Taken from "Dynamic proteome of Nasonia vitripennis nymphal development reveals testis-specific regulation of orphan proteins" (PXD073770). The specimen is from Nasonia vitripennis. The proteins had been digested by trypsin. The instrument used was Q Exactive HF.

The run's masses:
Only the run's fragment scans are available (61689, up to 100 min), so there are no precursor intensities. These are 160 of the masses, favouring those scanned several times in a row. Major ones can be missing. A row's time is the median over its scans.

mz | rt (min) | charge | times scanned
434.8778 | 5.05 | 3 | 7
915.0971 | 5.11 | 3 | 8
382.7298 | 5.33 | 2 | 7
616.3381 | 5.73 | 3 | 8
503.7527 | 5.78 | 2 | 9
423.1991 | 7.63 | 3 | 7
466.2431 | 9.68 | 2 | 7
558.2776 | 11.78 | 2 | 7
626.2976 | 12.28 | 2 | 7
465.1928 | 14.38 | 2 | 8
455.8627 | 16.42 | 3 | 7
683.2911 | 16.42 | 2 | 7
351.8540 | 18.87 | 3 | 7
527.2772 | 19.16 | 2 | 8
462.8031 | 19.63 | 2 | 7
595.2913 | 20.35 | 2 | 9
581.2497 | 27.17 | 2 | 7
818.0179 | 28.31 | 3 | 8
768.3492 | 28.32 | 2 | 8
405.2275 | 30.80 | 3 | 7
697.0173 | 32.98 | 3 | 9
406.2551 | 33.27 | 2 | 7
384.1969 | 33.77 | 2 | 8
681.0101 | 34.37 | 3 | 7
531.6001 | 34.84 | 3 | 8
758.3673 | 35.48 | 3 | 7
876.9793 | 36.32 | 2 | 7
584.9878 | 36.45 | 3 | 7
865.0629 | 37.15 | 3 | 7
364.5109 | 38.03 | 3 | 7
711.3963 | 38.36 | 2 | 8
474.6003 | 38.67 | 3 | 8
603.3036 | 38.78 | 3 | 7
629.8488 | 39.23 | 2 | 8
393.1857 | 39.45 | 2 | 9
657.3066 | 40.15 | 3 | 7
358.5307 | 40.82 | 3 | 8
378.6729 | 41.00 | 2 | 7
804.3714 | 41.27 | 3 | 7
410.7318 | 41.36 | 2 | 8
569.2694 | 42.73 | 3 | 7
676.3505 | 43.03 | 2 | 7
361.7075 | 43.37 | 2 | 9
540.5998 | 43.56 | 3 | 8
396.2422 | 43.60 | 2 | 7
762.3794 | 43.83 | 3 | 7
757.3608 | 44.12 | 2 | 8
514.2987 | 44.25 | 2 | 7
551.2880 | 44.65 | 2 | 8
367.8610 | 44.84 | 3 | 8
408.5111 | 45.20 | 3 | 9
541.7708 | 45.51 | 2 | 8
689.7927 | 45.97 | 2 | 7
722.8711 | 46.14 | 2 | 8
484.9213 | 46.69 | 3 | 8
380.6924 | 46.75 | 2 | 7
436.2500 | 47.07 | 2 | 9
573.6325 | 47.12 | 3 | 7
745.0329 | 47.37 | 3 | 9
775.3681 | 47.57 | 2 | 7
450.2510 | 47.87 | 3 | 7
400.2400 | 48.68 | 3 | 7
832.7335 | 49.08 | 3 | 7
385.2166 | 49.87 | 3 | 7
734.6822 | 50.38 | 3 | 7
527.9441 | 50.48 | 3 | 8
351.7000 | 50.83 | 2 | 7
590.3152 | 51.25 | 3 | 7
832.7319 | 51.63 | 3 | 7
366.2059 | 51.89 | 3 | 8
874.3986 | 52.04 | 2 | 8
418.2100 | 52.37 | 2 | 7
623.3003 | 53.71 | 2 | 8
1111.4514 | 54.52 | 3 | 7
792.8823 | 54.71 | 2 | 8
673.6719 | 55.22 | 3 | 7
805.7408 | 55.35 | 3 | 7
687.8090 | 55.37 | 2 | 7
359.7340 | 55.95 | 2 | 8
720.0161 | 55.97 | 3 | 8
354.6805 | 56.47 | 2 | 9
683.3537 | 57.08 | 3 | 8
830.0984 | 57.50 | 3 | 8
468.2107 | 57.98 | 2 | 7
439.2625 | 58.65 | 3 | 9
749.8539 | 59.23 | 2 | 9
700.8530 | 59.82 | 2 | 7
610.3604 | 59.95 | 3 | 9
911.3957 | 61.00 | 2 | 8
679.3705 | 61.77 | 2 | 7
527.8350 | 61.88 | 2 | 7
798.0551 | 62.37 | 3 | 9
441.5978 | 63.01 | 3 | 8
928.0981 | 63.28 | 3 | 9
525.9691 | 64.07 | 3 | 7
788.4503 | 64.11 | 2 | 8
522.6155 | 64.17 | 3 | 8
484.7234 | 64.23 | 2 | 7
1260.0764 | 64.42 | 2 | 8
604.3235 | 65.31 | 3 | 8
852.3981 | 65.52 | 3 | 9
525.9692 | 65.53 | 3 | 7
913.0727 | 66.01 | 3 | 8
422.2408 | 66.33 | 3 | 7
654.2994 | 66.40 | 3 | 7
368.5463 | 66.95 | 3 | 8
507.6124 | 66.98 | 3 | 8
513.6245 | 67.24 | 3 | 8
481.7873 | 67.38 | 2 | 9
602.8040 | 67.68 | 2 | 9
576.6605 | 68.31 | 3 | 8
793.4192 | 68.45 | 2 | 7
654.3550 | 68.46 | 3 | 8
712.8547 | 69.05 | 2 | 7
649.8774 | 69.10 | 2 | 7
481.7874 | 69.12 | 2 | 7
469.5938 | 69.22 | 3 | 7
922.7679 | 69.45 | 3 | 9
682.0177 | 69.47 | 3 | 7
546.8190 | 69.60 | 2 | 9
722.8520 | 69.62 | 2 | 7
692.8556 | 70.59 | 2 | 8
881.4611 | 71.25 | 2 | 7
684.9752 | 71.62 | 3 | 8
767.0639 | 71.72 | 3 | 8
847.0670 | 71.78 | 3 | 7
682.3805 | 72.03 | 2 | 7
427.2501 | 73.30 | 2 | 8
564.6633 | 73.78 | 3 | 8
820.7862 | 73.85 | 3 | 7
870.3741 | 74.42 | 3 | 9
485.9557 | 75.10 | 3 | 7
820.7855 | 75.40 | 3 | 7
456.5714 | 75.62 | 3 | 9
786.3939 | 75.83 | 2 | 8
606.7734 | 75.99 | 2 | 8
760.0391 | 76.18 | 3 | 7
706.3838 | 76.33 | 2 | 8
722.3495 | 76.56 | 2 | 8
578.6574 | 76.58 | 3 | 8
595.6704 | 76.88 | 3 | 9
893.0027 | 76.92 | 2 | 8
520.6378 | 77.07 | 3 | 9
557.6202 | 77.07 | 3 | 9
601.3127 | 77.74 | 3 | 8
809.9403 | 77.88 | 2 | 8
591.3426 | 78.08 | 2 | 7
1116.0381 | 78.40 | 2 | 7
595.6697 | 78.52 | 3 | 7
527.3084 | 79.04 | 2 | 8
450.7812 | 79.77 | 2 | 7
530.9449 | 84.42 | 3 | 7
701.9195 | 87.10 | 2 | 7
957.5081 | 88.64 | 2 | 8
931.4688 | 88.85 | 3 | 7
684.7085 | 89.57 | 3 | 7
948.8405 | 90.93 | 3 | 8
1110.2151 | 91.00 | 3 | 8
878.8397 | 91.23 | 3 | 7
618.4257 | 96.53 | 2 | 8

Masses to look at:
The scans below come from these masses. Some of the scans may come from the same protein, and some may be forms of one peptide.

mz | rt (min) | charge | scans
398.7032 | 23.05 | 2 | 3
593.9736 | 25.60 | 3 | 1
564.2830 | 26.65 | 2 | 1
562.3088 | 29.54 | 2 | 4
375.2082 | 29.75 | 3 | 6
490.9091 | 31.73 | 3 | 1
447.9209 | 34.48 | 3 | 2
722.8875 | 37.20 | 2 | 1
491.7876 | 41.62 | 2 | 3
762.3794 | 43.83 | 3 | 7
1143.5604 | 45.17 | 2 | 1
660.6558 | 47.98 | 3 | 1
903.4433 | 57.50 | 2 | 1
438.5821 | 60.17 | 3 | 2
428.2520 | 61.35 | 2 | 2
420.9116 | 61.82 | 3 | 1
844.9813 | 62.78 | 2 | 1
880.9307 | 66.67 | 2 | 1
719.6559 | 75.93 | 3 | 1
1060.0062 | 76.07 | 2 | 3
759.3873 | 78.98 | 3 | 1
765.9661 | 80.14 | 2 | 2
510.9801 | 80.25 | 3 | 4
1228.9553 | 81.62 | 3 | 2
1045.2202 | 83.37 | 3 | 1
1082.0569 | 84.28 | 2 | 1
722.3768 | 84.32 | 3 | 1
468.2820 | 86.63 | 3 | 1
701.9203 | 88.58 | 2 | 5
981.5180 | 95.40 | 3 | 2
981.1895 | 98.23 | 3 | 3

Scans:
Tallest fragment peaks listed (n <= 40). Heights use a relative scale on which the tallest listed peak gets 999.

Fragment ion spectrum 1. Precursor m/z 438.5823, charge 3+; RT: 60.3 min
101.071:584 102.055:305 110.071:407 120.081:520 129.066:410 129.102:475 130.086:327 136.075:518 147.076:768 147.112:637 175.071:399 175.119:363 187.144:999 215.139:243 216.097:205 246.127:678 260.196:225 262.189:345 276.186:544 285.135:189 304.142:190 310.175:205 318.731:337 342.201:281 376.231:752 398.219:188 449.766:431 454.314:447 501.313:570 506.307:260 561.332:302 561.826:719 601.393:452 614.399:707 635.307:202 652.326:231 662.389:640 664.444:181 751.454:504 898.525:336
Peak annotations:
m/z 175.12: y1
m/z 501.31: y4
m/z 614.40: y5
m/z 751.45: y6
m/z 376.23: y6++
m/z 898.53: y7
m/z 449.77: y7++
m/z 506.31: y8++
m/z 175.07: b2
m/z 561.83: y9-NH3++
m/z 147.08: a2
m/z 216.10: internal SQ
m/z 285.14: internal FH
m/z 398.22: internal LFH
m/z 101.07: imm Q
m/z 110.07: imm H
m/z 120.08: imm F
Best candidate: SSQLFHLNLVR (very strong, 99%)
From: Transmembrane protein 53 (100122957, A0A7M7ISZ8)

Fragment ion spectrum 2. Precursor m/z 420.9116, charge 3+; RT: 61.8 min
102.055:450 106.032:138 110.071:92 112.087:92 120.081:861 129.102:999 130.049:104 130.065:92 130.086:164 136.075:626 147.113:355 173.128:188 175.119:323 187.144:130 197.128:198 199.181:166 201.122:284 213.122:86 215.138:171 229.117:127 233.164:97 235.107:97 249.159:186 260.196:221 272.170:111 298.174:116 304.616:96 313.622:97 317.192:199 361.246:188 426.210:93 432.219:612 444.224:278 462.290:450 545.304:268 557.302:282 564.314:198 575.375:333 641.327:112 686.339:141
Peak annotations:
m/z 147.11: y1
m/z 260.20: y2
m/z 361.25: y3
m/z 462.29: y4
m/z 575.38: y5
m/z 444.22: b3
m/z 557.30: b4
m/z 129.10: y1-H2O
m/z 130.09: y1-NH3
m/z 426.21: b3-H2O
m/z 102.06: imm E
Best candidate: KWEIELTTLK (very strong, 99%)
From: WH1 domain-containing protein (A0A7M7G7H3)

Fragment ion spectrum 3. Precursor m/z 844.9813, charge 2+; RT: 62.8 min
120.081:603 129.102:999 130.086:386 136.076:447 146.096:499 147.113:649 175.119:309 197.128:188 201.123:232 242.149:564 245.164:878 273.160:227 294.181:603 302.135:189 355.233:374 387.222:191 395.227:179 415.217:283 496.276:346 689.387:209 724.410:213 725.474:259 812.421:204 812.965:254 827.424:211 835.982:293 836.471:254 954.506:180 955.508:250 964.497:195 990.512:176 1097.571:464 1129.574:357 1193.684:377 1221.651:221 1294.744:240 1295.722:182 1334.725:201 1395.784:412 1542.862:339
Peak annotations:
m/z 147.11: y1
m/z 294.18: y2
m/z 395.23: y3
m/z 496.28: y4
m/z 964.50: y8
m/z 1221.65: y10
m/z 1334.73: y11
m/z 724.41: y12++
m/z 242.15: b3
m/z 355.23: b4
m/z 1193.68: b11
m/z 1294.74: b12
m/z 1395.78: b13
m/z 1542.86: b14
m/z 129.10: y1-H2O
m/z 130.09: y1-NH3
m/z 689.39: b13-H2O++
m/z 835.98: p-H2O++
m/z 836.47: p-NH3++
m/z 120.08: imm F
Best candidate: GAILITRPELETTFK (very strong, 99%)
From: Uncharacterized protein (A0A7M7J117)

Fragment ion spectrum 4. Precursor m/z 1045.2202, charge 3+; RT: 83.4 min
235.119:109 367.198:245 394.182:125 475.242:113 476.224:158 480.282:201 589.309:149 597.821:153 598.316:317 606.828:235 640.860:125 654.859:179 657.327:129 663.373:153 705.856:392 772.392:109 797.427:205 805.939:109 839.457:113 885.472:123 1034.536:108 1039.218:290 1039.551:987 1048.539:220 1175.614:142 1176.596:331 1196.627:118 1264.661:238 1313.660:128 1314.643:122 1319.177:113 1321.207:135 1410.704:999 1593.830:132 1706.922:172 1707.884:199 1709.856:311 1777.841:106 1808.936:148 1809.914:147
Peak annotations:
m/z 367.20: y3
m/z 480.28: y4
m/z 772.39: y6
m/z 885.47: y7
m/z 1048.54: y8
m/z 1176.60: y9
m/z 1313.66: y10
m/z 657.33: y10++
m/z 1410.70: y11
m/z 705.86: y11++
m/z 1709.86: y14
m/z 1808.94: y15
m/z 1264.66: y21++
m/z 1321.21: y22++
m/z 394.18: b3
m/z 606.83: b10++
m/z 663.37: b11++
m/z 805.94: b14++
m/z 475.24: b4-H2O
m/z 476.22: b4-NH3
m/z 589.31: b5-NH3
m/z 839.46: b7-NH3
m/z 597.82: b10-H2O++
m/z 598.32: b10-NH3++
m/z 654.86: b11-NH3++
m/z 1593.83: b14-NH3
m/z 797.43: b14-NH3++
m/z 1706.92: b15-NH3
m/z 1319.18: b22-NH3++
m/z 1039.22: p-H2O+++
m/z 1039.55: p-NH3+++
m/z 235.12: internal PH
Best candidate: QQHVIHLLENIVGELPHQYLYEIGYK (very strong, 99%)
From: Uncharacterized protein (A0A7M7PXX6)

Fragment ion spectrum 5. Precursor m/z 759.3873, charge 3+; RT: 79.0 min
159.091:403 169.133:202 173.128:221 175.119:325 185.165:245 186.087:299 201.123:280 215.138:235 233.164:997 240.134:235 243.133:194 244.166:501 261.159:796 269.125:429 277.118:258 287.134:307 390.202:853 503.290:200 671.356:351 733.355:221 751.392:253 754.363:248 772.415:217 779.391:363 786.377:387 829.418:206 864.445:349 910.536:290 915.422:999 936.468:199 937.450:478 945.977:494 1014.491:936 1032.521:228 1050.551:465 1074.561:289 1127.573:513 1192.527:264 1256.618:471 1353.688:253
Peak annotations:
m/z 1353.69: y12
m/z 779.39: y14++
m/z 864.45: y16++
m/z 945.98: y17++
m/z 186.09: b2
m/z 287.13: b3
m/z 269.13: b3-H2O
Best candidate: ANTVYGLGFSSESELGKFIEK (strong, 90%)
From: WH1 domain-containing protein (A0A7M7G7H3)
Likely co-fragmented peptide: LFELVEDC[Carbamidomethyl]GPLPK [z=2] - y2 244.17, b2 261.16, b3 390.20, y6 671.36, y7 786.38, y8 915.42, y9 1014.49, y10 1127.57, y11 1256.62

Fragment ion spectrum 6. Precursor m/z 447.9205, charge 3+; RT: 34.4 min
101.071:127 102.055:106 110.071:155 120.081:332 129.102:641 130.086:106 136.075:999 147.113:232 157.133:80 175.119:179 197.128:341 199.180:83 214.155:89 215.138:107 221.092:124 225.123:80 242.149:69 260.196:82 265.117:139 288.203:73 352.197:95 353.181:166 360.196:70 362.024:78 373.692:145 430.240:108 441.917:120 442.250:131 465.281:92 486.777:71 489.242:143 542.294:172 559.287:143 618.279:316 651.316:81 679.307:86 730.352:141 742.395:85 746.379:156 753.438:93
Peak annotations:
m/z 175.12: y1
m/z 360.20: y3
m/z 489.24: y4
m/z 618.28: y5
m/z 746.38: y6
m/z 373.69: y6++
m/z 430.24: y7++
m/z 486.78: y8++
m/z 242.15: b2
m/z 542.29: y9-NH3++
m/z 225.12: b2-NH3
m/z 352.20: b3-H2O
m/z 353.18: b3-NH3
m/z 465.28: b4-H2O
m/z 101.07: a1
m/z 214.16: a2
m/z 441.92: p-H2O+++
m/z 442.25: p-NH3+++
m/z 102.06: imm E
Best candidate: QLQLLKEENAR (very strong, 99%)
From: WH1 domain-containing protein (A0A7M7G7H3)

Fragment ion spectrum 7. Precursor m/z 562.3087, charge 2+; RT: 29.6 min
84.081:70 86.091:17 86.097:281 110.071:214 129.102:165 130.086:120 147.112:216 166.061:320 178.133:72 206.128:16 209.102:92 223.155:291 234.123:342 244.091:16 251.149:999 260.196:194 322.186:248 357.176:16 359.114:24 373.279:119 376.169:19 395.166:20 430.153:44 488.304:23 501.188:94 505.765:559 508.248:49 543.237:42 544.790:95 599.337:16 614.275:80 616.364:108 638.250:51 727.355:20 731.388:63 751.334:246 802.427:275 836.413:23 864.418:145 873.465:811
Peak annotations:
m/z 147.11: y1
m/z 260.20: y2
m/z 373.28: y3
m/z 488.30: y4
m/z 616.36: y5
m/z 731.39: y6
m/z 802.43: y7
m/z 873.47: y8
m/z 505.77: y9++
m/z 251.15: b2
m/z 322.19: b3
m/z 508.25: b5
m/z 751.33: b7
m/z 376.17: b7++
m/z 864.42: b8
m/z 129.10: y1-H2O
m/z 130.09: y1-NH3
m/z 599.34: y5-NH3
m/z 223.16: a2
m/z 209.10: internal HA
m/z 244.09: internal DQ
m/z 357.18: internal QDI
m/z 395.17: internal HAAD
m/z 430.15: internal ADQD
m/z 84.08: imm K-NH3
m/z 86.10: imm L/I
m/z 110.07: imm H
Best candidate: LHAADQDILK (very strong, 99%)
From: Uncharacterized protein (A0A7M7PXX6)

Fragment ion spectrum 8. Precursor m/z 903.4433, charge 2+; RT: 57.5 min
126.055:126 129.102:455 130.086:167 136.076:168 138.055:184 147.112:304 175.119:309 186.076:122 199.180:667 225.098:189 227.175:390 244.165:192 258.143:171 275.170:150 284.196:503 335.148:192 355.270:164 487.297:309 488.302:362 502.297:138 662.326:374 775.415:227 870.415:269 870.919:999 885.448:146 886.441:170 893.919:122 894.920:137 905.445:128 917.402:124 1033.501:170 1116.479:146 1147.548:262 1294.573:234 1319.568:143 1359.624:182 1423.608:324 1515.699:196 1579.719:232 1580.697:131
Peak annotations:
m/z 147.11: y1
m/z 275.17: y2
m/z 502.30: y4
m/z 662.33: y5
m/z 775.42: y6
m/z 1033.50: y8
m/z 1147.55: y9
m/z 1294.57: y10
m/z 1423.61: y11
m/z 1579.72: y13
m/z 227.18: b2
m/z 284.20: b3
m/z 129.10: y1-H2O
m/z 130.09: y1-NH3
m/z 258.14: y2-NH3
m/z 886.44: y7-H2O
m/z 1359.62: y11-CH4SO
m/z 1515.70: y13-CH4SO
m/z 199.18: a2
m/z 894.92: p-NH3++
Best candidate: IIGVEM[Oxidation]NEELC[Carbamidomethyl]NLQK (very strong, 99%)
From: Uncharacterized protein (A0A7M7J117)

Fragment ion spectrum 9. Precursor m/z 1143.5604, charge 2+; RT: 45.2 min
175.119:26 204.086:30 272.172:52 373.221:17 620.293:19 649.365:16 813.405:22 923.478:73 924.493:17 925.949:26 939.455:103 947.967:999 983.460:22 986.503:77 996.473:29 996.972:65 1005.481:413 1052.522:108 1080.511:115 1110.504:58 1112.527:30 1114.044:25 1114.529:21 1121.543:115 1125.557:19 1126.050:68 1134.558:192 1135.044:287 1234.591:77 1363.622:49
Peak annotations:
m/z 175.12: y1
m/z 272.17: y2
m/z 373.22: y3
m/z 649.37: y5
m/z 923.48: y7
m/z 1052.52: y8
m/z 947.97: y16++
m/z 1005.48: y17++
m/z 1234.59: b11
m/z 1363.62: b12
m/z 939.46: y16-NH3++
m/z 996.47: y17-H2O++
m/z 996.97: y17-NH3++
m/z 1134.56: p-H2O++
m/z 1135.04: p-NH3++
Best candidate: YLN[Deamidated]GVNFPGRDEHHYITPR (moderate, 80%) or anything else (very weak, 20%)
From: Uncharacterized protein (A0A7M7PXX6), if the peptide is right

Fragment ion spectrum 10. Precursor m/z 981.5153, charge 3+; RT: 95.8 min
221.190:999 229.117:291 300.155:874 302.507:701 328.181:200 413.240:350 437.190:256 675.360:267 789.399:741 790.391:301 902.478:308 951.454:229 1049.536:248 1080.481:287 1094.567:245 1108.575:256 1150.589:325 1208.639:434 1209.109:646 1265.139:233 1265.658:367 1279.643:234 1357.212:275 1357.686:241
Peak annotations:
m/z 675.36: y6
m/z 789.40: y7
m/z 902.48: y8
m/z 1049.54: y9
m/z 1150.59: y10
m/z 1279.64: y11
m/z 1209.11: y21++
m/z 1265.66: y22++
m/z 1357.69: y24++
m/z 229.12: b2
m/z 300.16: b3
m/z 413.24: b4
Best candidate: EVALLTQ[Deamidated]IFLGAKDYETFLNTAAWAR (weak, 50%) or anything else (weak, 50%)
From: Uncharacterized protein (A0A7M7PXX6), if the peptide is right

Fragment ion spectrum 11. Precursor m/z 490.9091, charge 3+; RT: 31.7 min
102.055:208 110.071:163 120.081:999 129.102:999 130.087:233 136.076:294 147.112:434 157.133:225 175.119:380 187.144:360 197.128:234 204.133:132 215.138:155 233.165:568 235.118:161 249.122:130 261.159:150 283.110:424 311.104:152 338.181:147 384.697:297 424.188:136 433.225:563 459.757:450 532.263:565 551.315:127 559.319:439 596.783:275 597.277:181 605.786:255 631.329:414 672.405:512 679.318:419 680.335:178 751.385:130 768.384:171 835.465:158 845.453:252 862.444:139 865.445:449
Peak annotations:
m/z 175.12: y1
m/z 338.18: y2
m/z 532.26: y4
m/z 631.33: y5
m/z 768.38: y6
m/z 384.70: y6++
m/z 865.45: y7
m/z 433.23: y7++
m/z 605.79: y10++
m/z 679.32: y11++
m/z 261.16: b2
m/z 596.78: y10-H2O++
m/z 597.28: y10-NH3++
m/z 233.17: a2
m/z 235.12: internal PH
m/z 102.06: imm E
m/z 110.07: imm H
m/z 120.08: imm F
m/z 136.08: imm Y
Best candidate: IFEDTPHVGHYR (very strong, 99%)
From: Transmembrane protein 53 (100122957, A0A7M7ISZ8)
Likely co-fragmented peptide: M[Oxidation]YLANNLK [z=2] - y1 147.11, b2 311.10, b3 424.19, y5 559.32, y6 672.41, y7 835.47

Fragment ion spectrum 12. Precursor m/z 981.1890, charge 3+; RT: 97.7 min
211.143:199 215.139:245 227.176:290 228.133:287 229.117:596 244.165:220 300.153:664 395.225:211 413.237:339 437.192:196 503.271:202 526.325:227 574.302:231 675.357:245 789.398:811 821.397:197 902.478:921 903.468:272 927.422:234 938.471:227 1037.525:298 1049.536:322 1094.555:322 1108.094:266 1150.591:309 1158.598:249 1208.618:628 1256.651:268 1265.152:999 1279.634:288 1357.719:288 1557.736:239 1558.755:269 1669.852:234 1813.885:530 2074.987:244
Peak annotations:
m/z 503.27: y4
m/z 574.30: y5
m/z 675.36: y6
m/z 789.40: y7
m/z 902.48: y8
m/z 1049.54: y9
m/z 1150.59: y10
m/z 1279.63: y11
m/z 1557.74: y13
m/z 1813.89: y16
m/z 1037.53: y18++
m/z 1208.62: y21++
m/z 1265.15: y22++
m/z 229.12: b2
m/z 300.15: b3
m/z 413.24: b4
m/z 526.33: b5
m/z 1256.65: y22-NH3++
m/z 395.23: b4-H2O
m/z 215.14: internal LT
m/z 227.18: internal LL
m/z 228.13: internal LN
Best candidate: EVALLTQIFLGAKDYETFLNTAAWAR (very strong, 99%)
From: Uncharacterized protein (A0A7M7PXX6)

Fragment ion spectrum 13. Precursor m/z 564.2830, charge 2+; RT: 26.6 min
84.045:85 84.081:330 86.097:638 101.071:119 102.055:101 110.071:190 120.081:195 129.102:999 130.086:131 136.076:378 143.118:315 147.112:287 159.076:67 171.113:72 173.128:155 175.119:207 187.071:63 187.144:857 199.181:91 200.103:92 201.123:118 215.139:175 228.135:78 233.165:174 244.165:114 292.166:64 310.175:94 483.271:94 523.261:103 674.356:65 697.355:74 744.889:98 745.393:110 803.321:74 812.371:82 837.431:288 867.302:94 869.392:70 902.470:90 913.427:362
Peak annotations:
m/z 147.11: y1
m/z 292.17: b2
m/z 697.36: b5
m/z 129.10: y1-H2O
m/z 130.09: y1-NH3
m/z 84.05: imm E-H2O
m/z 84.08: imm K-NH3
m/z 86.10: imm L/I
m/z 102.06: imm E
m/z 110.07: imm H
m/z 136.08: imm Y
Best candidate: KYLEYHM[Oxidation]K (very weak, 35%) or anything else (moderate, 65%)
From: Transmembrane protein 53 (100122957, A0A7M7ISZ8), if the peptide is right

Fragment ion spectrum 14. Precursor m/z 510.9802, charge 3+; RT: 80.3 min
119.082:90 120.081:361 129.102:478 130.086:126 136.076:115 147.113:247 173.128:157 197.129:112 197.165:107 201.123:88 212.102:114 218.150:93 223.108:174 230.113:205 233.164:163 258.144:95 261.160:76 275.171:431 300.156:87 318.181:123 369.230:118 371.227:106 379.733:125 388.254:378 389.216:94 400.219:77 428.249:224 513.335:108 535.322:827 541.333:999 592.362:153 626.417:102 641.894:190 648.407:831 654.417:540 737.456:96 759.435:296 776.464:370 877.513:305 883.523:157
Peak annotations:
m/z 147.11: y1
m/z 218.15: y2
m/z 275.17: y3
m/z 388.25: y4
m/z 535.32: y5
m/z 648.41: y6
m/z 776.46: y7
m/z 877.51: y8
m/z 258.14: b2
m/z 428.25: b4
m/z 541.33: b5
m/z 654.42: b6
m/z 883.52: b8
m/z 129.10: y1-H2O
m/z 130.09: y1-NH3
m/z 201.12: y2-NH3
m/z 371.23: y4-NH3
m/z 759.44: y7-NH3
m/z 737.46: b7-H2O
m/z 369.23: b7-H2O++
m/z 513.34: a5
m/z 212.10: internal TQ-H2O
m/z 230.11: internal TQ
m/z 233.16: internal IF-CO
m/z 261.16: internal IF
m/z 300.16: internal EVA
m/z 318.18: internal FLG
m/z 389.22: internal QIF
m/z 120.08: imm F
Best candidate: KEVALLTQIFLGAK (very strong, 99%)
From: Uncharacterized protein (A0A7M7PXX6)

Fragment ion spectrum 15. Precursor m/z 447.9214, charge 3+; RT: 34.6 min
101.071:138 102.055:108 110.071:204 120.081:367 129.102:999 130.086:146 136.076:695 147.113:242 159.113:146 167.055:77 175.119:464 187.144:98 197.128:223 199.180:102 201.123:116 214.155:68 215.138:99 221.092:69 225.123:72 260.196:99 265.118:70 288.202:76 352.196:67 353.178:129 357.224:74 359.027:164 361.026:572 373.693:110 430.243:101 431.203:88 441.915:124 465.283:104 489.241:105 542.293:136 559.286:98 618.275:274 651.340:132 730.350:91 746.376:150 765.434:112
The same precursor as scan 6 and at about the same time. Shared peaks include that scan's y1, y4, y5, y6 and y6++.
Peak annotations:
m/z 175.12: y1
m/z 489.24: y4
m/z 618.28: y5
m/z 746.38: y6
m/z 373.69: y6++
m/z 542.29: y9-NH3++
m/z 225.12: b2-NH3
m/z 352.20: b3-H2O
m/z 353.18: b3-NH3
m/z 465.28: b4-H2O
m/z 101.07: a1
m/z 214.16: a2
m/z 441.92: p-H2O+++
m/z 102.06: imm E
Best candidate: QLQLLKEENAR (very strong, 99%)
From: WH1 domain-containing protein (A0A7M7G7H3)

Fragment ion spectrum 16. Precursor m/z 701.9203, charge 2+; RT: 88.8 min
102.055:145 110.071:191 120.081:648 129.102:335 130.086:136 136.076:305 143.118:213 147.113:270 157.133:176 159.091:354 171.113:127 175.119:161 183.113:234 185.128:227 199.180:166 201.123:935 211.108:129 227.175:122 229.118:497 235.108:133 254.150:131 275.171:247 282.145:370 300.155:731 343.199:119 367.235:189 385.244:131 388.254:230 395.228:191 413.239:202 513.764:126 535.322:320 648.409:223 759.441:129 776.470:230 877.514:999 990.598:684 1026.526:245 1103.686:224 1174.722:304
Compared with scan 14, the neutral mass is about 128.09 Da lighter. Shared peaks include that scan's y1, y3, y4, y5, y6, y7 and y8. Moved by the same mass: scan 14's b4 to 300.16 (b3 here), b5 to 413.24 (b4 here).
Peak annotations:
m/z 147.11: y1
m/z 275.17: y3
m/z 388.25: y4
m/z 535.32: y5
m/z 648.41: y6
m/z 776.47: y7
m/z 877.51: y8
m/z 990.60: y9
m/z 1103.69: y10
m/z 1174.72: y11
m/z 229.12: b2
m/z 300.16: b3
m/z 413.24: b4
m/z 129.10: y1-H2O
m/z 130.09: y1-NH3
m/z 759.44: y7-NH3
m/z 211.11: b2-H2O
m/z 282.15: b3-H2O
m/z 395.23: b4-H2O
m/z 102.06: a1
m/z 201.12: a2
m/z 385.24: a4
m/z 143.12: internal VA-CO
m/z 157.13: internal AL-CO
m/z 171.11: internal VA
m/z 185.13: internal AL
m/z 199.18: internal LL-CO
m/z 227.18: internal LL
m/z 343.20: internal LTQ
m/z 120.08: imm F
Best candidate: EVALLTQIFLGAK (very strong, 99%)
From: Uncharacterized protein (A0A7M7PXX6)

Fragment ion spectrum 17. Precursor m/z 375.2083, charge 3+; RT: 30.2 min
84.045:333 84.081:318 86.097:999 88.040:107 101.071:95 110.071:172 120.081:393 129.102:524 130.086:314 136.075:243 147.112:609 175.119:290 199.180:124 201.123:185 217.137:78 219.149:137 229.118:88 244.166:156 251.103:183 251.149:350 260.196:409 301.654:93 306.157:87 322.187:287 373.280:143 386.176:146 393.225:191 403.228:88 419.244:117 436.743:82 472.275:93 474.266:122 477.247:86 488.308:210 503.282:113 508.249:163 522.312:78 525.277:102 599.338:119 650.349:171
The same neutral mass as scan 7, at another charge. Shared peaks include that scan's b2, b3, b5, y1, y2, y3 and y4.
Peak annotations:
m/z 147.11: y1
m/z 260.20: y2
m/z 373.28: y3
m/z 488.31: y4
m/z 251.15: b2
m/z 322.19: b3
m/z 393.23: b4
m/z 508.25: b5
m/z 129.10: y1-H2O
m/z 130.09: y1-NH3
m/z 599.34: y5-NH3
m/z 201.12: internal DI-CO
m/z 229.12: internal DI
m/z 84.05: imm Q-NH3
m/z 84.08: imm K-NH3
m/z 86.10: imm L/I
m/z 88.04: imm D
m/z 101.07: imm Q
m/z 110.07: imm H
Best candidate: LHAADQDILK (very strong, 99%)
From: Uncharacterized protein (A0A7M7PXX6)

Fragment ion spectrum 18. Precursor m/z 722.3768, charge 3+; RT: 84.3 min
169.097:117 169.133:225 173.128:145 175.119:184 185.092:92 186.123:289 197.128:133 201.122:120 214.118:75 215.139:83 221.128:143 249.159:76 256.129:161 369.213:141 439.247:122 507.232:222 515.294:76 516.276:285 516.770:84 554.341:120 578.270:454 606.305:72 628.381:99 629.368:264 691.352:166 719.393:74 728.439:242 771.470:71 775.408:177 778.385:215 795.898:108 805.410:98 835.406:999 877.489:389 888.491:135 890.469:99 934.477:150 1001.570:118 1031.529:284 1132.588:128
Peak annotations:
m/z 175.12: y1
m/z 507.23: y4
m/z 578.27: y5
m/z 691.35: y6
m/z 778.39: y7
m/z 835.41: y8
m/z 934.48: y9
m/z 1031.53: y10
m/z 185.09: b2
m/z 256.13: b3
m/z 369.21: b4
m/z 516.28: b5
m/z 629.37: b6
m/z 728.44: b7
m/z 1132.59: b11
m/z 169.10: internal PA
m/z 169.13: internal PV-CO
m/z 173.13: internal SL-CO
m/z 197.13: internal PV
m/z 201.12: internal SL
Best candidate: SPALFLVSTTDPVGSLASNMR via the M+2 peak (very strong, 99%)
From: Transmembrane protein 53 (100122957, A0A7M7ISZ8)

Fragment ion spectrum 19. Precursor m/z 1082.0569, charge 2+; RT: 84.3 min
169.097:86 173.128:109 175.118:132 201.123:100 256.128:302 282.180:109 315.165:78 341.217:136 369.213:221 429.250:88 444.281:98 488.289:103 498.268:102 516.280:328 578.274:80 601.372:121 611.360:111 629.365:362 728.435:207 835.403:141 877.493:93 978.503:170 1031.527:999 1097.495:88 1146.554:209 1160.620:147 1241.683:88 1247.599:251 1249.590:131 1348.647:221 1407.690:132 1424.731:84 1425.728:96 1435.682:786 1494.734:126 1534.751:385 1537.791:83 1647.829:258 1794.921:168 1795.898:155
Peak annotations:
m/z 175.12: y1
m/z 578.27: y5
m/z 835.40: y8
m/z 1031.53: y10
m/z 1146.55: y11
m/z 1247.60: y12
m/z 1348.65: y13
m/z 1435.68: y14
m/z 1534.75: y15
m/z 1647.83: y16
m/z 256.13: b3
m/z 369.21: b4
m/z 516.28: b5
m/z 629.37: b6
m/z 728.44: b7
m/z 498.27: b5-H2O
m/z 611.36: b6-H2O
m/z 341.22: a4
m/z 488.29: a5
m/z 601.37: a6
m/z 169.10: internal PA
m/z 173.13: internal SL-CO
m/z 201.12: internal SL
m/z 282.18: internal PAL
m/z 429.25: internal PALF
Best candidate: SPALFLVSTTDPVGSLASNMR (very strong, 99%)
From: Transmembrane protein 53 (100122957, A0A7M7ISZ8)

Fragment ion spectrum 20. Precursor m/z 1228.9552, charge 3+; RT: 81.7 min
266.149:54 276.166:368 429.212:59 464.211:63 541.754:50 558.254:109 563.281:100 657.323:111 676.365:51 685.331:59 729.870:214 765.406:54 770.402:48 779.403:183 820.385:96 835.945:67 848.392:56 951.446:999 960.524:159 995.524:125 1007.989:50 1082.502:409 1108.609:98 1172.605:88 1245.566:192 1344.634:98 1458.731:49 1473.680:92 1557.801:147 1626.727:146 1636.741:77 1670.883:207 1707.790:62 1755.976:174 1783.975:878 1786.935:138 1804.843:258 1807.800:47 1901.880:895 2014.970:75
Peak annotations:
m/z 276.17: y2
m/z 685.33: y5
m/z 848.39: y6
m/z 1082.50: y8
m/z 541.75: y8++
m/z 1245.57: y9
m/z 1344.63: y10
m/z 1473.68: y11
m/z 1636.74: y12
m/z 1707.79: y13
m/z 1804.84: y14
m/z 1901.88: y15
m/z 951.45: y15++
m/z 2014.97: y16
m/z 1007.99: y16++
m/z 464.21: b5
m/z 563.28: b6
m/z 676.37: b7
m/z 960.52: b9
m/z 1172.61: b11
m/z 1458.73: b14
m/z 729.87: b14++
m/z 1557.80: b15
m/z 779.40: b15++
m/z 1670.88: b16
m/z 835.95: b16++
m/z 1783.98: b17
m/z 770.40: b15-H2O++
m/z 1755.98: a17
m/z 266.15: internal PPA
m/z 429.21: internal PPAY
m/z 558.25: internal PPAYE
m/z 657.32: internal PPAYEV
Best candidate: AFSSAVIQRPDTQGVILPPAYEVYPHYFFDTR (very strong, 99%)
From: Uncharacterized protein (A0A7M7PXX6)

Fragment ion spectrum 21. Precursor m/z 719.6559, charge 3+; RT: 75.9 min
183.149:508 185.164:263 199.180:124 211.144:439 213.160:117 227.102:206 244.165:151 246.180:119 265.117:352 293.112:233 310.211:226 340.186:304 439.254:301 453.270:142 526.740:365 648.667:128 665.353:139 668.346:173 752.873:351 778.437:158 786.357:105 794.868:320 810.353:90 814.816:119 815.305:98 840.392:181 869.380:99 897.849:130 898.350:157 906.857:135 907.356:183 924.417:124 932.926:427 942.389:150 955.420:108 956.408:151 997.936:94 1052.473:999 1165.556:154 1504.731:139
Peak annotations:
m/z 246.18: y2
m/z 794.87: y13++
m/z 932.93: y15++
m/z 293.11: b2
m/z 955.42: y8-H2O
m/z 956.41: y8-NH3
m/z 786.36: y13-NH3++
m/z 924.42: b7-H2O
m/z 1052.47: b8-H2O
m/z 265.12: a2
Best candidate: YEFEPYLQNYENPSVVK + a calcium ion in place of two protons (+37.947 Da) (site open) (weak, 40%) or anything else (weak, 60%)
From: Uncharacterized protein (A0A7M7PXX6), if the peptide is right

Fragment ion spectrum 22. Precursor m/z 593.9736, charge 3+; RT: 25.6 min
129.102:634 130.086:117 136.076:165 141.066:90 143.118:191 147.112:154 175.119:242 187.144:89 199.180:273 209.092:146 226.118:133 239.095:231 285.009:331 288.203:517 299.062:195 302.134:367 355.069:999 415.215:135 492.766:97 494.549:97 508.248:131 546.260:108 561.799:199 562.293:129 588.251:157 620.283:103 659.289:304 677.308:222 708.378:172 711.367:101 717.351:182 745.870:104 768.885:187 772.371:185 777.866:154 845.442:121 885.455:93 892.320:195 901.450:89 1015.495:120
Peak annotations:
m/z 175.12: y1
m/z 288.20: y2
m/z 717.35: y6
m/z 845.44: y7
m/z 711.37: y12++
m/z 768.89: y13++
m/z 226.12: b2-NH3
m/z 136.08: imm Y
Best candidate: NKDYATLQKENADLR via the M+1 peak (strong, 90%)
From: WH1 domain-containing protein (A0A7M7G7H3)

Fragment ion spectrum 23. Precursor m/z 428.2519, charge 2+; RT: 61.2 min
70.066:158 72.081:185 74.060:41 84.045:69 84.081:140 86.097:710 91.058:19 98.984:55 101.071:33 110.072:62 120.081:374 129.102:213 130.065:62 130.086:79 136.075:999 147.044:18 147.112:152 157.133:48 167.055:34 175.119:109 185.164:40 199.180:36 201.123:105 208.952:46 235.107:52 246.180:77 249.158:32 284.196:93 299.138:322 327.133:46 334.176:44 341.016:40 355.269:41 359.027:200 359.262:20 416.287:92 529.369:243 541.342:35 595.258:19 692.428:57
Peak annotations:
m/z 147.11: y1
m/z 246.18: y2
m/z 359.26: y3
m/z 416.29: y4
m/z 529.37: y5
m/z 692.43: y6
m/z 327.13: b2
m/z 129.10: y1-H2O
m/z 130.09: y1-NH3
m/z 299.14: a2
m/z 284.20: internal LGL
m/z 334.18: internal YLG
m/z 72.08: imm V
m/z 84.08: imm K-NH3
m/z 86.10: imm L/I
m/z 136.08: imm Y
Best candidate: YYLGLVK (very strong, 99%)
From: Uncharacterized protein (A0A7M7PXX6)

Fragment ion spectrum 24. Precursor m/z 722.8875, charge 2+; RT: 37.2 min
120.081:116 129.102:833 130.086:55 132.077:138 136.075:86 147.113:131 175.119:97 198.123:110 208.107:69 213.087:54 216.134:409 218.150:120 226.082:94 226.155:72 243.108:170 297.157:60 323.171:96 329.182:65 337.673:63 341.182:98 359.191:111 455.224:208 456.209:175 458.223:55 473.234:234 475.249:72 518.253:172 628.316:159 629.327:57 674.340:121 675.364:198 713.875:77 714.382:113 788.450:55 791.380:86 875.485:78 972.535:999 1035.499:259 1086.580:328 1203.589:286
Peak annotations:
m/z 147.11: y1
m/z 218.15: y2
m/z 475.25: y4
m/z 675.36: y6
m/z 788.45: y7
m/z 875.49: y8
m/z 972.54: y9
m/z 1086.58: y10
m/z 359.19: b3
m/z 473.23: b4
m/z 129.10: y1-H2O
m/z 130.09: y1-NH3
m/z 329.18: y3-H2O
m/z 458.22: y4-NH3
m/z 213.09: b2-H2O
m/z 341.18: b3-H2O
m/z 455.22: b4-H2O
m/z 456.21: b4-NH3
m/z 713.88: p-H2O++
m/z 198.12: internal SK-H2O
m/z 216.13: internal SK
m/z 714.38: p-H2O++ iso1
Best candidate: [Acetyl]-TSKNPSISLQEAK (very strong, 99%)
From: Uncharacterized protein (A0A7M7J117)
Likely co-fragmented peptide: NQPAPFYPNQNR [z=2] - y1 175.12, b2 243.11, y5 628.32, y6 791.38, y8 1035.50, y10 1203.59

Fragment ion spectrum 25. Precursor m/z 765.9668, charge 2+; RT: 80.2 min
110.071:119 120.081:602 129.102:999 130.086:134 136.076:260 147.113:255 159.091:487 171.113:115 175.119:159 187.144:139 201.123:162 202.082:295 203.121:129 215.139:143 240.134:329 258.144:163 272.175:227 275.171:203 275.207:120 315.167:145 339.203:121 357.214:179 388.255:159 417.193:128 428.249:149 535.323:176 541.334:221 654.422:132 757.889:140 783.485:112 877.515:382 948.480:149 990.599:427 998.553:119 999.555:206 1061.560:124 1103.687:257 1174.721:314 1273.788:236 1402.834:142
Same neutral mass as scan 14, in a different charge state and at about the same time. The peaks in common include scan 14's b4, b5, b6, y1, y3, y4, y5 and y8.
Peak annotations:
m/z 147.11: y1
m/z 275.17: y3
m/z 388.26: y4
m/z 535.32: y5
m/z 877.52: y8
m/z 990.60: y9
m/z 1103.69: y10
m/z 1174.72: y11
m/z 1273.79: y12
m/z 1402.83: y13
m/z 258.14: b2
m/z 357.21: b3
m/z 428.25: b4
m/z 541.33: b5
m/z 654.42: b6
m/z 129.10: y1-H2O
m/z 130.09: y1-NH3
m/z 201.12: y2-NH3
m/z 240.13: b2-H2O
m/z 339.20: b3-H2O
m/z 171.11: internal VA
m/z 187.14: internal LT-CO
m/z 215.14: internal LT
m/z 120.08: imm F
Best candidate: KEVALLTQIFLGAK (very strong, 99%)
From: Uncharacterized protein (A0A7M7PXX6)

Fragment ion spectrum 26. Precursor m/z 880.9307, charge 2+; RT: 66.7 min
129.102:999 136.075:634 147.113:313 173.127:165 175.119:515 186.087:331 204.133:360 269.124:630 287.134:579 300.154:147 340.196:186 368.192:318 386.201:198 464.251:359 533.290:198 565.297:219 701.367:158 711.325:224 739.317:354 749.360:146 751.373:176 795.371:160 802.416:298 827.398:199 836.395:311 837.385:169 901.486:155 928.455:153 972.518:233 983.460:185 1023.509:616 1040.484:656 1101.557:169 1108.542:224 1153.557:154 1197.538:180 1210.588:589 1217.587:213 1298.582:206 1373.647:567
Peak annotations:
m/z 147.11: y1
m/z 204.13: y2
m/z 533.29: y5
m/z 749.36: y7
m/z 836.40: y8
m/z 983.46: y9
m/z 1040.48: y10
m/z 1153.56: y11
m/z 1210.59: y12
m/z 1373.65: y13
m/z 186.09: b2
m/z 287.13: b3
m/z 386.20: b4
m/z 129.10: y1-H2O
m/z 269.12: b3-H2O
m/z 368.19: b4-H2O
m/z 701.37: b7-H2O
m/z 300.15: internal ELG
m/z 136.08: imm Y
Best candidate: ANTVYGLGFSSESELGK via the M+2 peak (very strong, 99%)
From: WH1 domain-containing protein (A0A7M7G7H3)

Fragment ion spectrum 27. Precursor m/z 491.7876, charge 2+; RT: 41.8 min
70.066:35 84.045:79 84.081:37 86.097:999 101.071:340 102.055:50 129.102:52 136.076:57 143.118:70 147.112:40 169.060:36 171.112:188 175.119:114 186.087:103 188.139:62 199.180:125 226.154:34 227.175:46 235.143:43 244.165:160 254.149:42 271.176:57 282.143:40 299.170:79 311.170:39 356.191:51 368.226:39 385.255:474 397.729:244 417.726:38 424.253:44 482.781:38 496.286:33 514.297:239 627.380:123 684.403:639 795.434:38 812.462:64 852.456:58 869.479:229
Peak annotations:
m/z 175.12: y1
m/z 385.26: y3
m/z 514.30: y4
m/z 627.38: y5
m/z 684.40: y6
m/z 812.46: y7
m/z 869.48: y8
m/z 171.11: b2
m/z 299.17: b3
m/z 356.19: b4
m/z 368.23: y3-NH3
m/z 496.29: y4-H2O
m/z 795.43: y7-NH3
m/z 397.73: y7-H2O++
m/z 852.46: y8-NH3
m/z 282.14: b3-NH3
m/z 143.12: a2
m/z 271.18: a3
m/z 482.78: p-H2O++
m/z 186.09: internal GQ
m/z 70.07: imm P
m/z 84.05: imm E-H2O
m/z 86.10: imm L/I
m/z 101.07: imm Q
m/z 102.06: imm E
Best candidate: LGQGLEPIR (very strong, 99%)
From: Uncharacterized protein (A0A7M7PXX6)

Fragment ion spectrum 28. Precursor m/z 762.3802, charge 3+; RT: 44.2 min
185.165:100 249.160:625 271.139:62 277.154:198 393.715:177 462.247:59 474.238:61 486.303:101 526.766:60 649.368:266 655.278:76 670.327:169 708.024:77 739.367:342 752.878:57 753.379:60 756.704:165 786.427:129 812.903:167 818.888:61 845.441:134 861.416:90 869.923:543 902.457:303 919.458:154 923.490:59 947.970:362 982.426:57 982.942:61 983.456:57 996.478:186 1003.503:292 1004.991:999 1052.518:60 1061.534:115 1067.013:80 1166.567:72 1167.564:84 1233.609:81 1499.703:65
Peak annotations:
m/z 486.30: y4
m/z 649.37: y5
m/z 786.43: y6
m/z 393.72: y6++
m/z 923.49: y7
m/z 462.25: y7++
m/z 1052.52: y8
m/z 526.77: y8++
m/z 1167.56: y9
m/z 739.37: y12++
m/z 812.90: y13++
m/z 869.92: y14++
m/z 919.46: y15++
m/z 947.97: y16++
m/z 1004.99: y17++
m/z 670.33: y17+++
m/z 1061.53: y18++
m/z 708.02: y18+++
m/z 277.15: b2
m/z 1233.61: b11
m/z 1499.70: b13
m/z 818.89: b14++
m/z 861.42: y14-NH3++
m/z 996.48: y17-NH3++
m/z 249.16: a2
m/z 756.70: p-NH3+++
m/z 271.14: internal NGV
Best candidate: YLNGVNFPGRDEHHYITPR (very strong, 99%)
From: Uncharacterized protein (A0A7M7PXX6)

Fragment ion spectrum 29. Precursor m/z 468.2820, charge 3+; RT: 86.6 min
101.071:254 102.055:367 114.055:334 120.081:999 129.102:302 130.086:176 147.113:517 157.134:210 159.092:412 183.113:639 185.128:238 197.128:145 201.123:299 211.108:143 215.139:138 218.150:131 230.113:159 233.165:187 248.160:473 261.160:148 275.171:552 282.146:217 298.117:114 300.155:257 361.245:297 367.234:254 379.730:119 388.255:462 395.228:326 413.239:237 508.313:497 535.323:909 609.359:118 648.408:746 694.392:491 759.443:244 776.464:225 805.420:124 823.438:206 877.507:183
Same neutral mass as scan 16, in a different charge state, but 2 min earlier. Shared peaks include that scan's b4, y1, y3, y4, y5, y6, y7 and y8.
Peak annotations:
m/z 147.11: y1
m/z 218.15: y2
m/z 275.17: y3
m/z 388.26: y4
m/z 535.32: y5
m/z 648.41: y6
m/z 776.46: y7
m/z 877.51: y8
m/z 300.16: b3
m/z 413.24: b4
m/z 129.10: y1-H2O
m/z 130.09: y1-NH3
m/z 759.44: y7-NH3
m/z 211.11: b2-H2O
m/z 282.15: b3-H2O
m/z 395.23: b4-H2O
m/z 508.31: b5-H2O
m/z 609.36: b6-H2O
m/z 102.06: a1
m/z 201.12: a2
m/z 157.13: internal AL-CO
m/z 185.13: internal AL
m/z 197.13: internal LT-H2O
m/z 215.14: internal LT
m/z 230.11: internal TQ
m/z 233.17: internal IF-CO
m/z 261.16: internal IF
m/z 101.07: imm Q
m/z 120.08: imm F
Best candidate: EVALLTQIFLGAK (very strong, 99%)
From: Uncharacterized protein (A0A7M7PXX6)

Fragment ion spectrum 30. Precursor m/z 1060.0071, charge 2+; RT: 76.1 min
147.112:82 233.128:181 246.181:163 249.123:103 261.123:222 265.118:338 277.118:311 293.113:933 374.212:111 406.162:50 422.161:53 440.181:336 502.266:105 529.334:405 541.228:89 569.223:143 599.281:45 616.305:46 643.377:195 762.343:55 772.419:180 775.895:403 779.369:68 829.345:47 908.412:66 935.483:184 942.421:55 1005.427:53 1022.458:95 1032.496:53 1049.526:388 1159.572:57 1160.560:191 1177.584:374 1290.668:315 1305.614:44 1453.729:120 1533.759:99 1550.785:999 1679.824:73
Peak annotations:
m/z 147.11: y1
m/z 246.18: y2
m/z 529.33: y5
m/z 643.38: y6
m/z 772.42: y7
m/z 935.48: y8
m/z 1049.53: y9
m/z 1177.58: y10
m/z 1290.67: y11
m/z 1453.73: y12
m/z 1550.79: y13
m/z 775.90: y13++
m/z 1679.82: y14
m/z 293.11: b2
m/z 440.18: b3
m/z 569.22: b4
m/z 829.35: b6
m/z 942.42: b7
m/z 1032.50: y9-NH3
m/z 1159.57: y10-H2O
m/z 1160.56: y10-NH3
m/z 1533.76: y13-NH3
m/z 265.12: a2
m/z 541.23: a4
m/z 233.13: internal PY-CO
m/z 249.12: internal EF-CO
m/z 261.12: internal PY
m/z 277.12: internal EF
m/z 406.16: internal EFE
m/z 502.27: internal PYLQ
m/z 616.31: internal PYLQN
m/z 779.37: internal PYLQNY
Best candidate: YEFEPYLQNYENPSVVK (very strong, 99%)
From: Uncharacterized protein (A0A7M7PXX6)

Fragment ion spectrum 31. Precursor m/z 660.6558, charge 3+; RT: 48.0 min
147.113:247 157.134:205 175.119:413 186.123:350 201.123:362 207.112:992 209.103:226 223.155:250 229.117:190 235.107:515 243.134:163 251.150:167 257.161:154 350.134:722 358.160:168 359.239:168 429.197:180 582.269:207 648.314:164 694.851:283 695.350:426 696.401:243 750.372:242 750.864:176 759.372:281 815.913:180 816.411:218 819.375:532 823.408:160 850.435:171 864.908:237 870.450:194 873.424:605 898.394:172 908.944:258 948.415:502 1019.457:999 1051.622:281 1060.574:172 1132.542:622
Peak annotations:
m/z 175.12: y1
m/z 359.24: y3
m/z 648.31: y5
m/z 819.38: y7
m/z 948.42: y8
m/z 1019.46: y9
m/z 1132.54: y10
m/z 694.85: y13++
m/z 759.37: y14++
m/z 815.91: y15++
m/z 873.42: y16++
m/z 908.94: y17++
m/z 235.11: b2
m/z 350.13: b3
m/z 750.37: y14-H2O++
m/z 750.86: y14-NH3++
m/z 864.91: y16-NH3++
m/z 207.11: a2
m/z 186.12: internal GK
m/z 201.12: internal DL-CO
m/z 229.12: internal DL
m/z 243.13: internal LE
m/z 257.16: internal AGK
m/z 358.16: internal DLE
m/z 429.20: internal ADLE
m/z 695.35: y13++ iso1
m/z 816.41: y15++ iso1
Best candidate: YADLEAGKIAEGNC[Carbamidomethyl]EALR (very strong, 99%)
From: WH1 domain-containing protein (A0A7M7G7H3)

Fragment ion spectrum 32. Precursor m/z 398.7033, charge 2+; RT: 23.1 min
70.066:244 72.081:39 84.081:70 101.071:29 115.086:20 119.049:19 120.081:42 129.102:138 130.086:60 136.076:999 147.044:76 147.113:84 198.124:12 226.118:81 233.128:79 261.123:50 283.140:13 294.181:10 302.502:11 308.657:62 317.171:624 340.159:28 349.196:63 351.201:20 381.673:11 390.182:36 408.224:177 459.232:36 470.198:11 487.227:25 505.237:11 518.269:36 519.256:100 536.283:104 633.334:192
Peak annotations:
m/z 147.11: y1
m/z 294.18: y2
m/z 351.20: y3
m/z 408.22: y4
m/z 536.28: y5
m/z 633.33: y6
m/z 317.17: y6++
m/z 261.12: b2
m/z 129.10: y1-H2O
m/z 130.09: y1-NH3
m/z 519.26: y5-NH3
m/z 308.66: y6-NH3++
m/z 233.13: a2
m/z 198.12: internal PQ-CO
m/z 226.12: internal PQ
m/z 283.14: internal PQG
m/z 340.16: internal PQGG
m/z 487.23: internal PQGGF
m/z 70.07: imm P
m/z 84.08: imm K-NH3
m/z 101.07: imm Q
m/z 120.08: imm F
m/z 136.08: imm Y
Best candidate: YPQGGFK (very strong, 99%)
From: Uncharacterized protein (A0A7M7PXX6)

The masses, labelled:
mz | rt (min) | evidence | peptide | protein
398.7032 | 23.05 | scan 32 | YPQGGFK | Uncharacterized protein (A0A7M7PXX6)
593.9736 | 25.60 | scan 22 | NKDYATLQKENADLR via the M+1 peak | WH1 domain-containing protein (A0A7M7G7H3)
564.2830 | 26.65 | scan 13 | KYLEYHM[Oxidation]K (only a guess) | Transmembrane protein 53 (A0A7M7ISZ8), if the peptide is right
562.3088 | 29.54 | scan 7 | LHAADQDILK | Uncharacterized protein (A0A7M7PXX6)
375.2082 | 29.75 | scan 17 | LHAADQDILK | Uncharacterized protein (A0A7M7PXX6)
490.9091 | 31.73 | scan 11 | IFEDTPHVGHYR | Transmembrane protein 53 (A0A7M7ISZ8)
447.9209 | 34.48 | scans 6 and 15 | QLQLLKEENAR | WH1 domain-containing protein (A0A7M7G7H3)
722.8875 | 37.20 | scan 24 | [Acetyl]-TSKNPSISLQEAK | Uncharacterized protein (A0A7M7J117)
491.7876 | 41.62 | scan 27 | LGQGLEPIR | Uncharacterized protein (A0A7M7PXX6)
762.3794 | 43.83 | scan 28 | YLNGVNFPGRDEHHYITPR | Uncharacterized protein (A0A7M7PXX6)
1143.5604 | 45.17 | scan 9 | YLN[Deamidated]GVNFPGRDEHHYITPR (uncertain) | Uncharacterized protein (A0A7M7PXX6), if the peptide is right
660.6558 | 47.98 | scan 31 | YADLEAGKIAEGNC[Carbamidomethyl]EALR | WH1 domain-containing protein (A0A7M7G7H3)
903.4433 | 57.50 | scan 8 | IIGVEM[Oxidation]NEELC[Carbamidomethyl]NLQK | Uncharacterized protein (A0A7M7J117)
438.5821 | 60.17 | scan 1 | SSQLFHLNLVR | Transmembrane protein 53 (A0A7M7ISZ8)
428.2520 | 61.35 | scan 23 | YYLGLVK | Uncharacterized protein (A0A7M7PXX6)
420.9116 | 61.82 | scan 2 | KWEIELTTLK | WH1 domain-containing protein (A0A7M7G7H3)
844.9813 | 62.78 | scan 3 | GAILITRPELETTFK | Uncharacterized protein (A0A7M7J117)
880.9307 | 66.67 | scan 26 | ANTVYGLGFSSESELGK via the M+2 peak | WH1 domain-containing protein (A0A7M7G7H3)
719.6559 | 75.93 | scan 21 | YEFEPYLQNYENPSVVK with a calcium ion in place of two protons (+37.947 Da) (unlocalised) (only a guess) | Uncharacterized protein (A0A7M7PXX6), if the peptide is right
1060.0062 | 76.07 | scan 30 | YEFEPYLQNYENPSVVK | Uncharacterized protein (A0A7M7PXX6)
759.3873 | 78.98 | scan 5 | ANTVYGLGFSSESELGKFIEK | WH1 domain-containing protein (A0A7M7G7H3)
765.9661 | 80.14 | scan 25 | KEVALLTQIFLGAK | Uncharacterized protein (A0A7M7PXX6)
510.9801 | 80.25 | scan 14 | KEVALLTQIFLGAK | Uncharacterized protein (A0A7M7PXX6)
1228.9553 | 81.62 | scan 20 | AFSSAVIQRPDTQGVILPPAYEVYPHYFFDTR | Uncharacterized protein (A0A7M7PXX6)
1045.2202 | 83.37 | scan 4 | QQHVIHLLENIVGELPHQYLYEIGYK | Uncharacterized protein (A0A7M7PXX6)
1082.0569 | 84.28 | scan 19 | SPALFLVSTTDPVGSLASNMR | Transmembrane protein 53 (A0A7M7ISZ8)
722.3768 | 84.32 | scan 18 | SPALFLVSTTDPVGSLASNMR via the M+2 peak | Transmembrane protein 53 (A0A7M7ISZ8)
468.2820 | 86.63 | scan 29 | EVALLTQIFLGAK | Uncharacterized protein (A0A7M7PXX6)
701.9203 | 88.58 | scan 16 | EVALLTQIFLGAK | Uncharacterized protein (A0A7M7PXX6)
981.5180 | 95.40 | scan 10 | EVALLTQ[Deamidated]IFLGAKDYETFLNTAAWAR (uncertain) | Uncharacterized protein (A0A7M7PXX6), if the peptide is right
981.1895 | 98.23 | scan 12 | EVALLTQIFLGAKDYETFLNTAAWAR | Uncharacterized protein (A0A7M7PXX6)

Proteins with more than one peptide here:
- Scans 1, 11, 18 and 19: 3 peptides of Transmembrane protein 53 (100122957, A0A7M7ISZ8). These scans cover residues 236-267 and 283-294 of its 324 residues. Scan 13 may belong here too.
- Scans 2, 5, 6, 15, 22, 26 and 31: 6 peptides of WH1 domain-containing protein (A0A7M7G7H3). These scans cover residues 90-110, 273-282, 305-315, 320-337 and 363-377 of its 428 residues.
- Scans 3, 8 and 24: 3 peptides of Uncharacterized protein (A0A7M7J117). These scans cover residues 2-14, 201-215 and 276-290 of its 344 residues.
- Scans 4, 7, 12, 14, 16, 17, 20, 23, 25, 27, 28, 29, 30 and 32: 11 peptides of Uncharacterized protein (A0A7M7PXX6). These scans cover residues 23-32, 34-83, 103-129, 140-171, 252-258, 292-300 and 319-337 of its 937 residues. Scans 9, 10 and 21 may belong here too.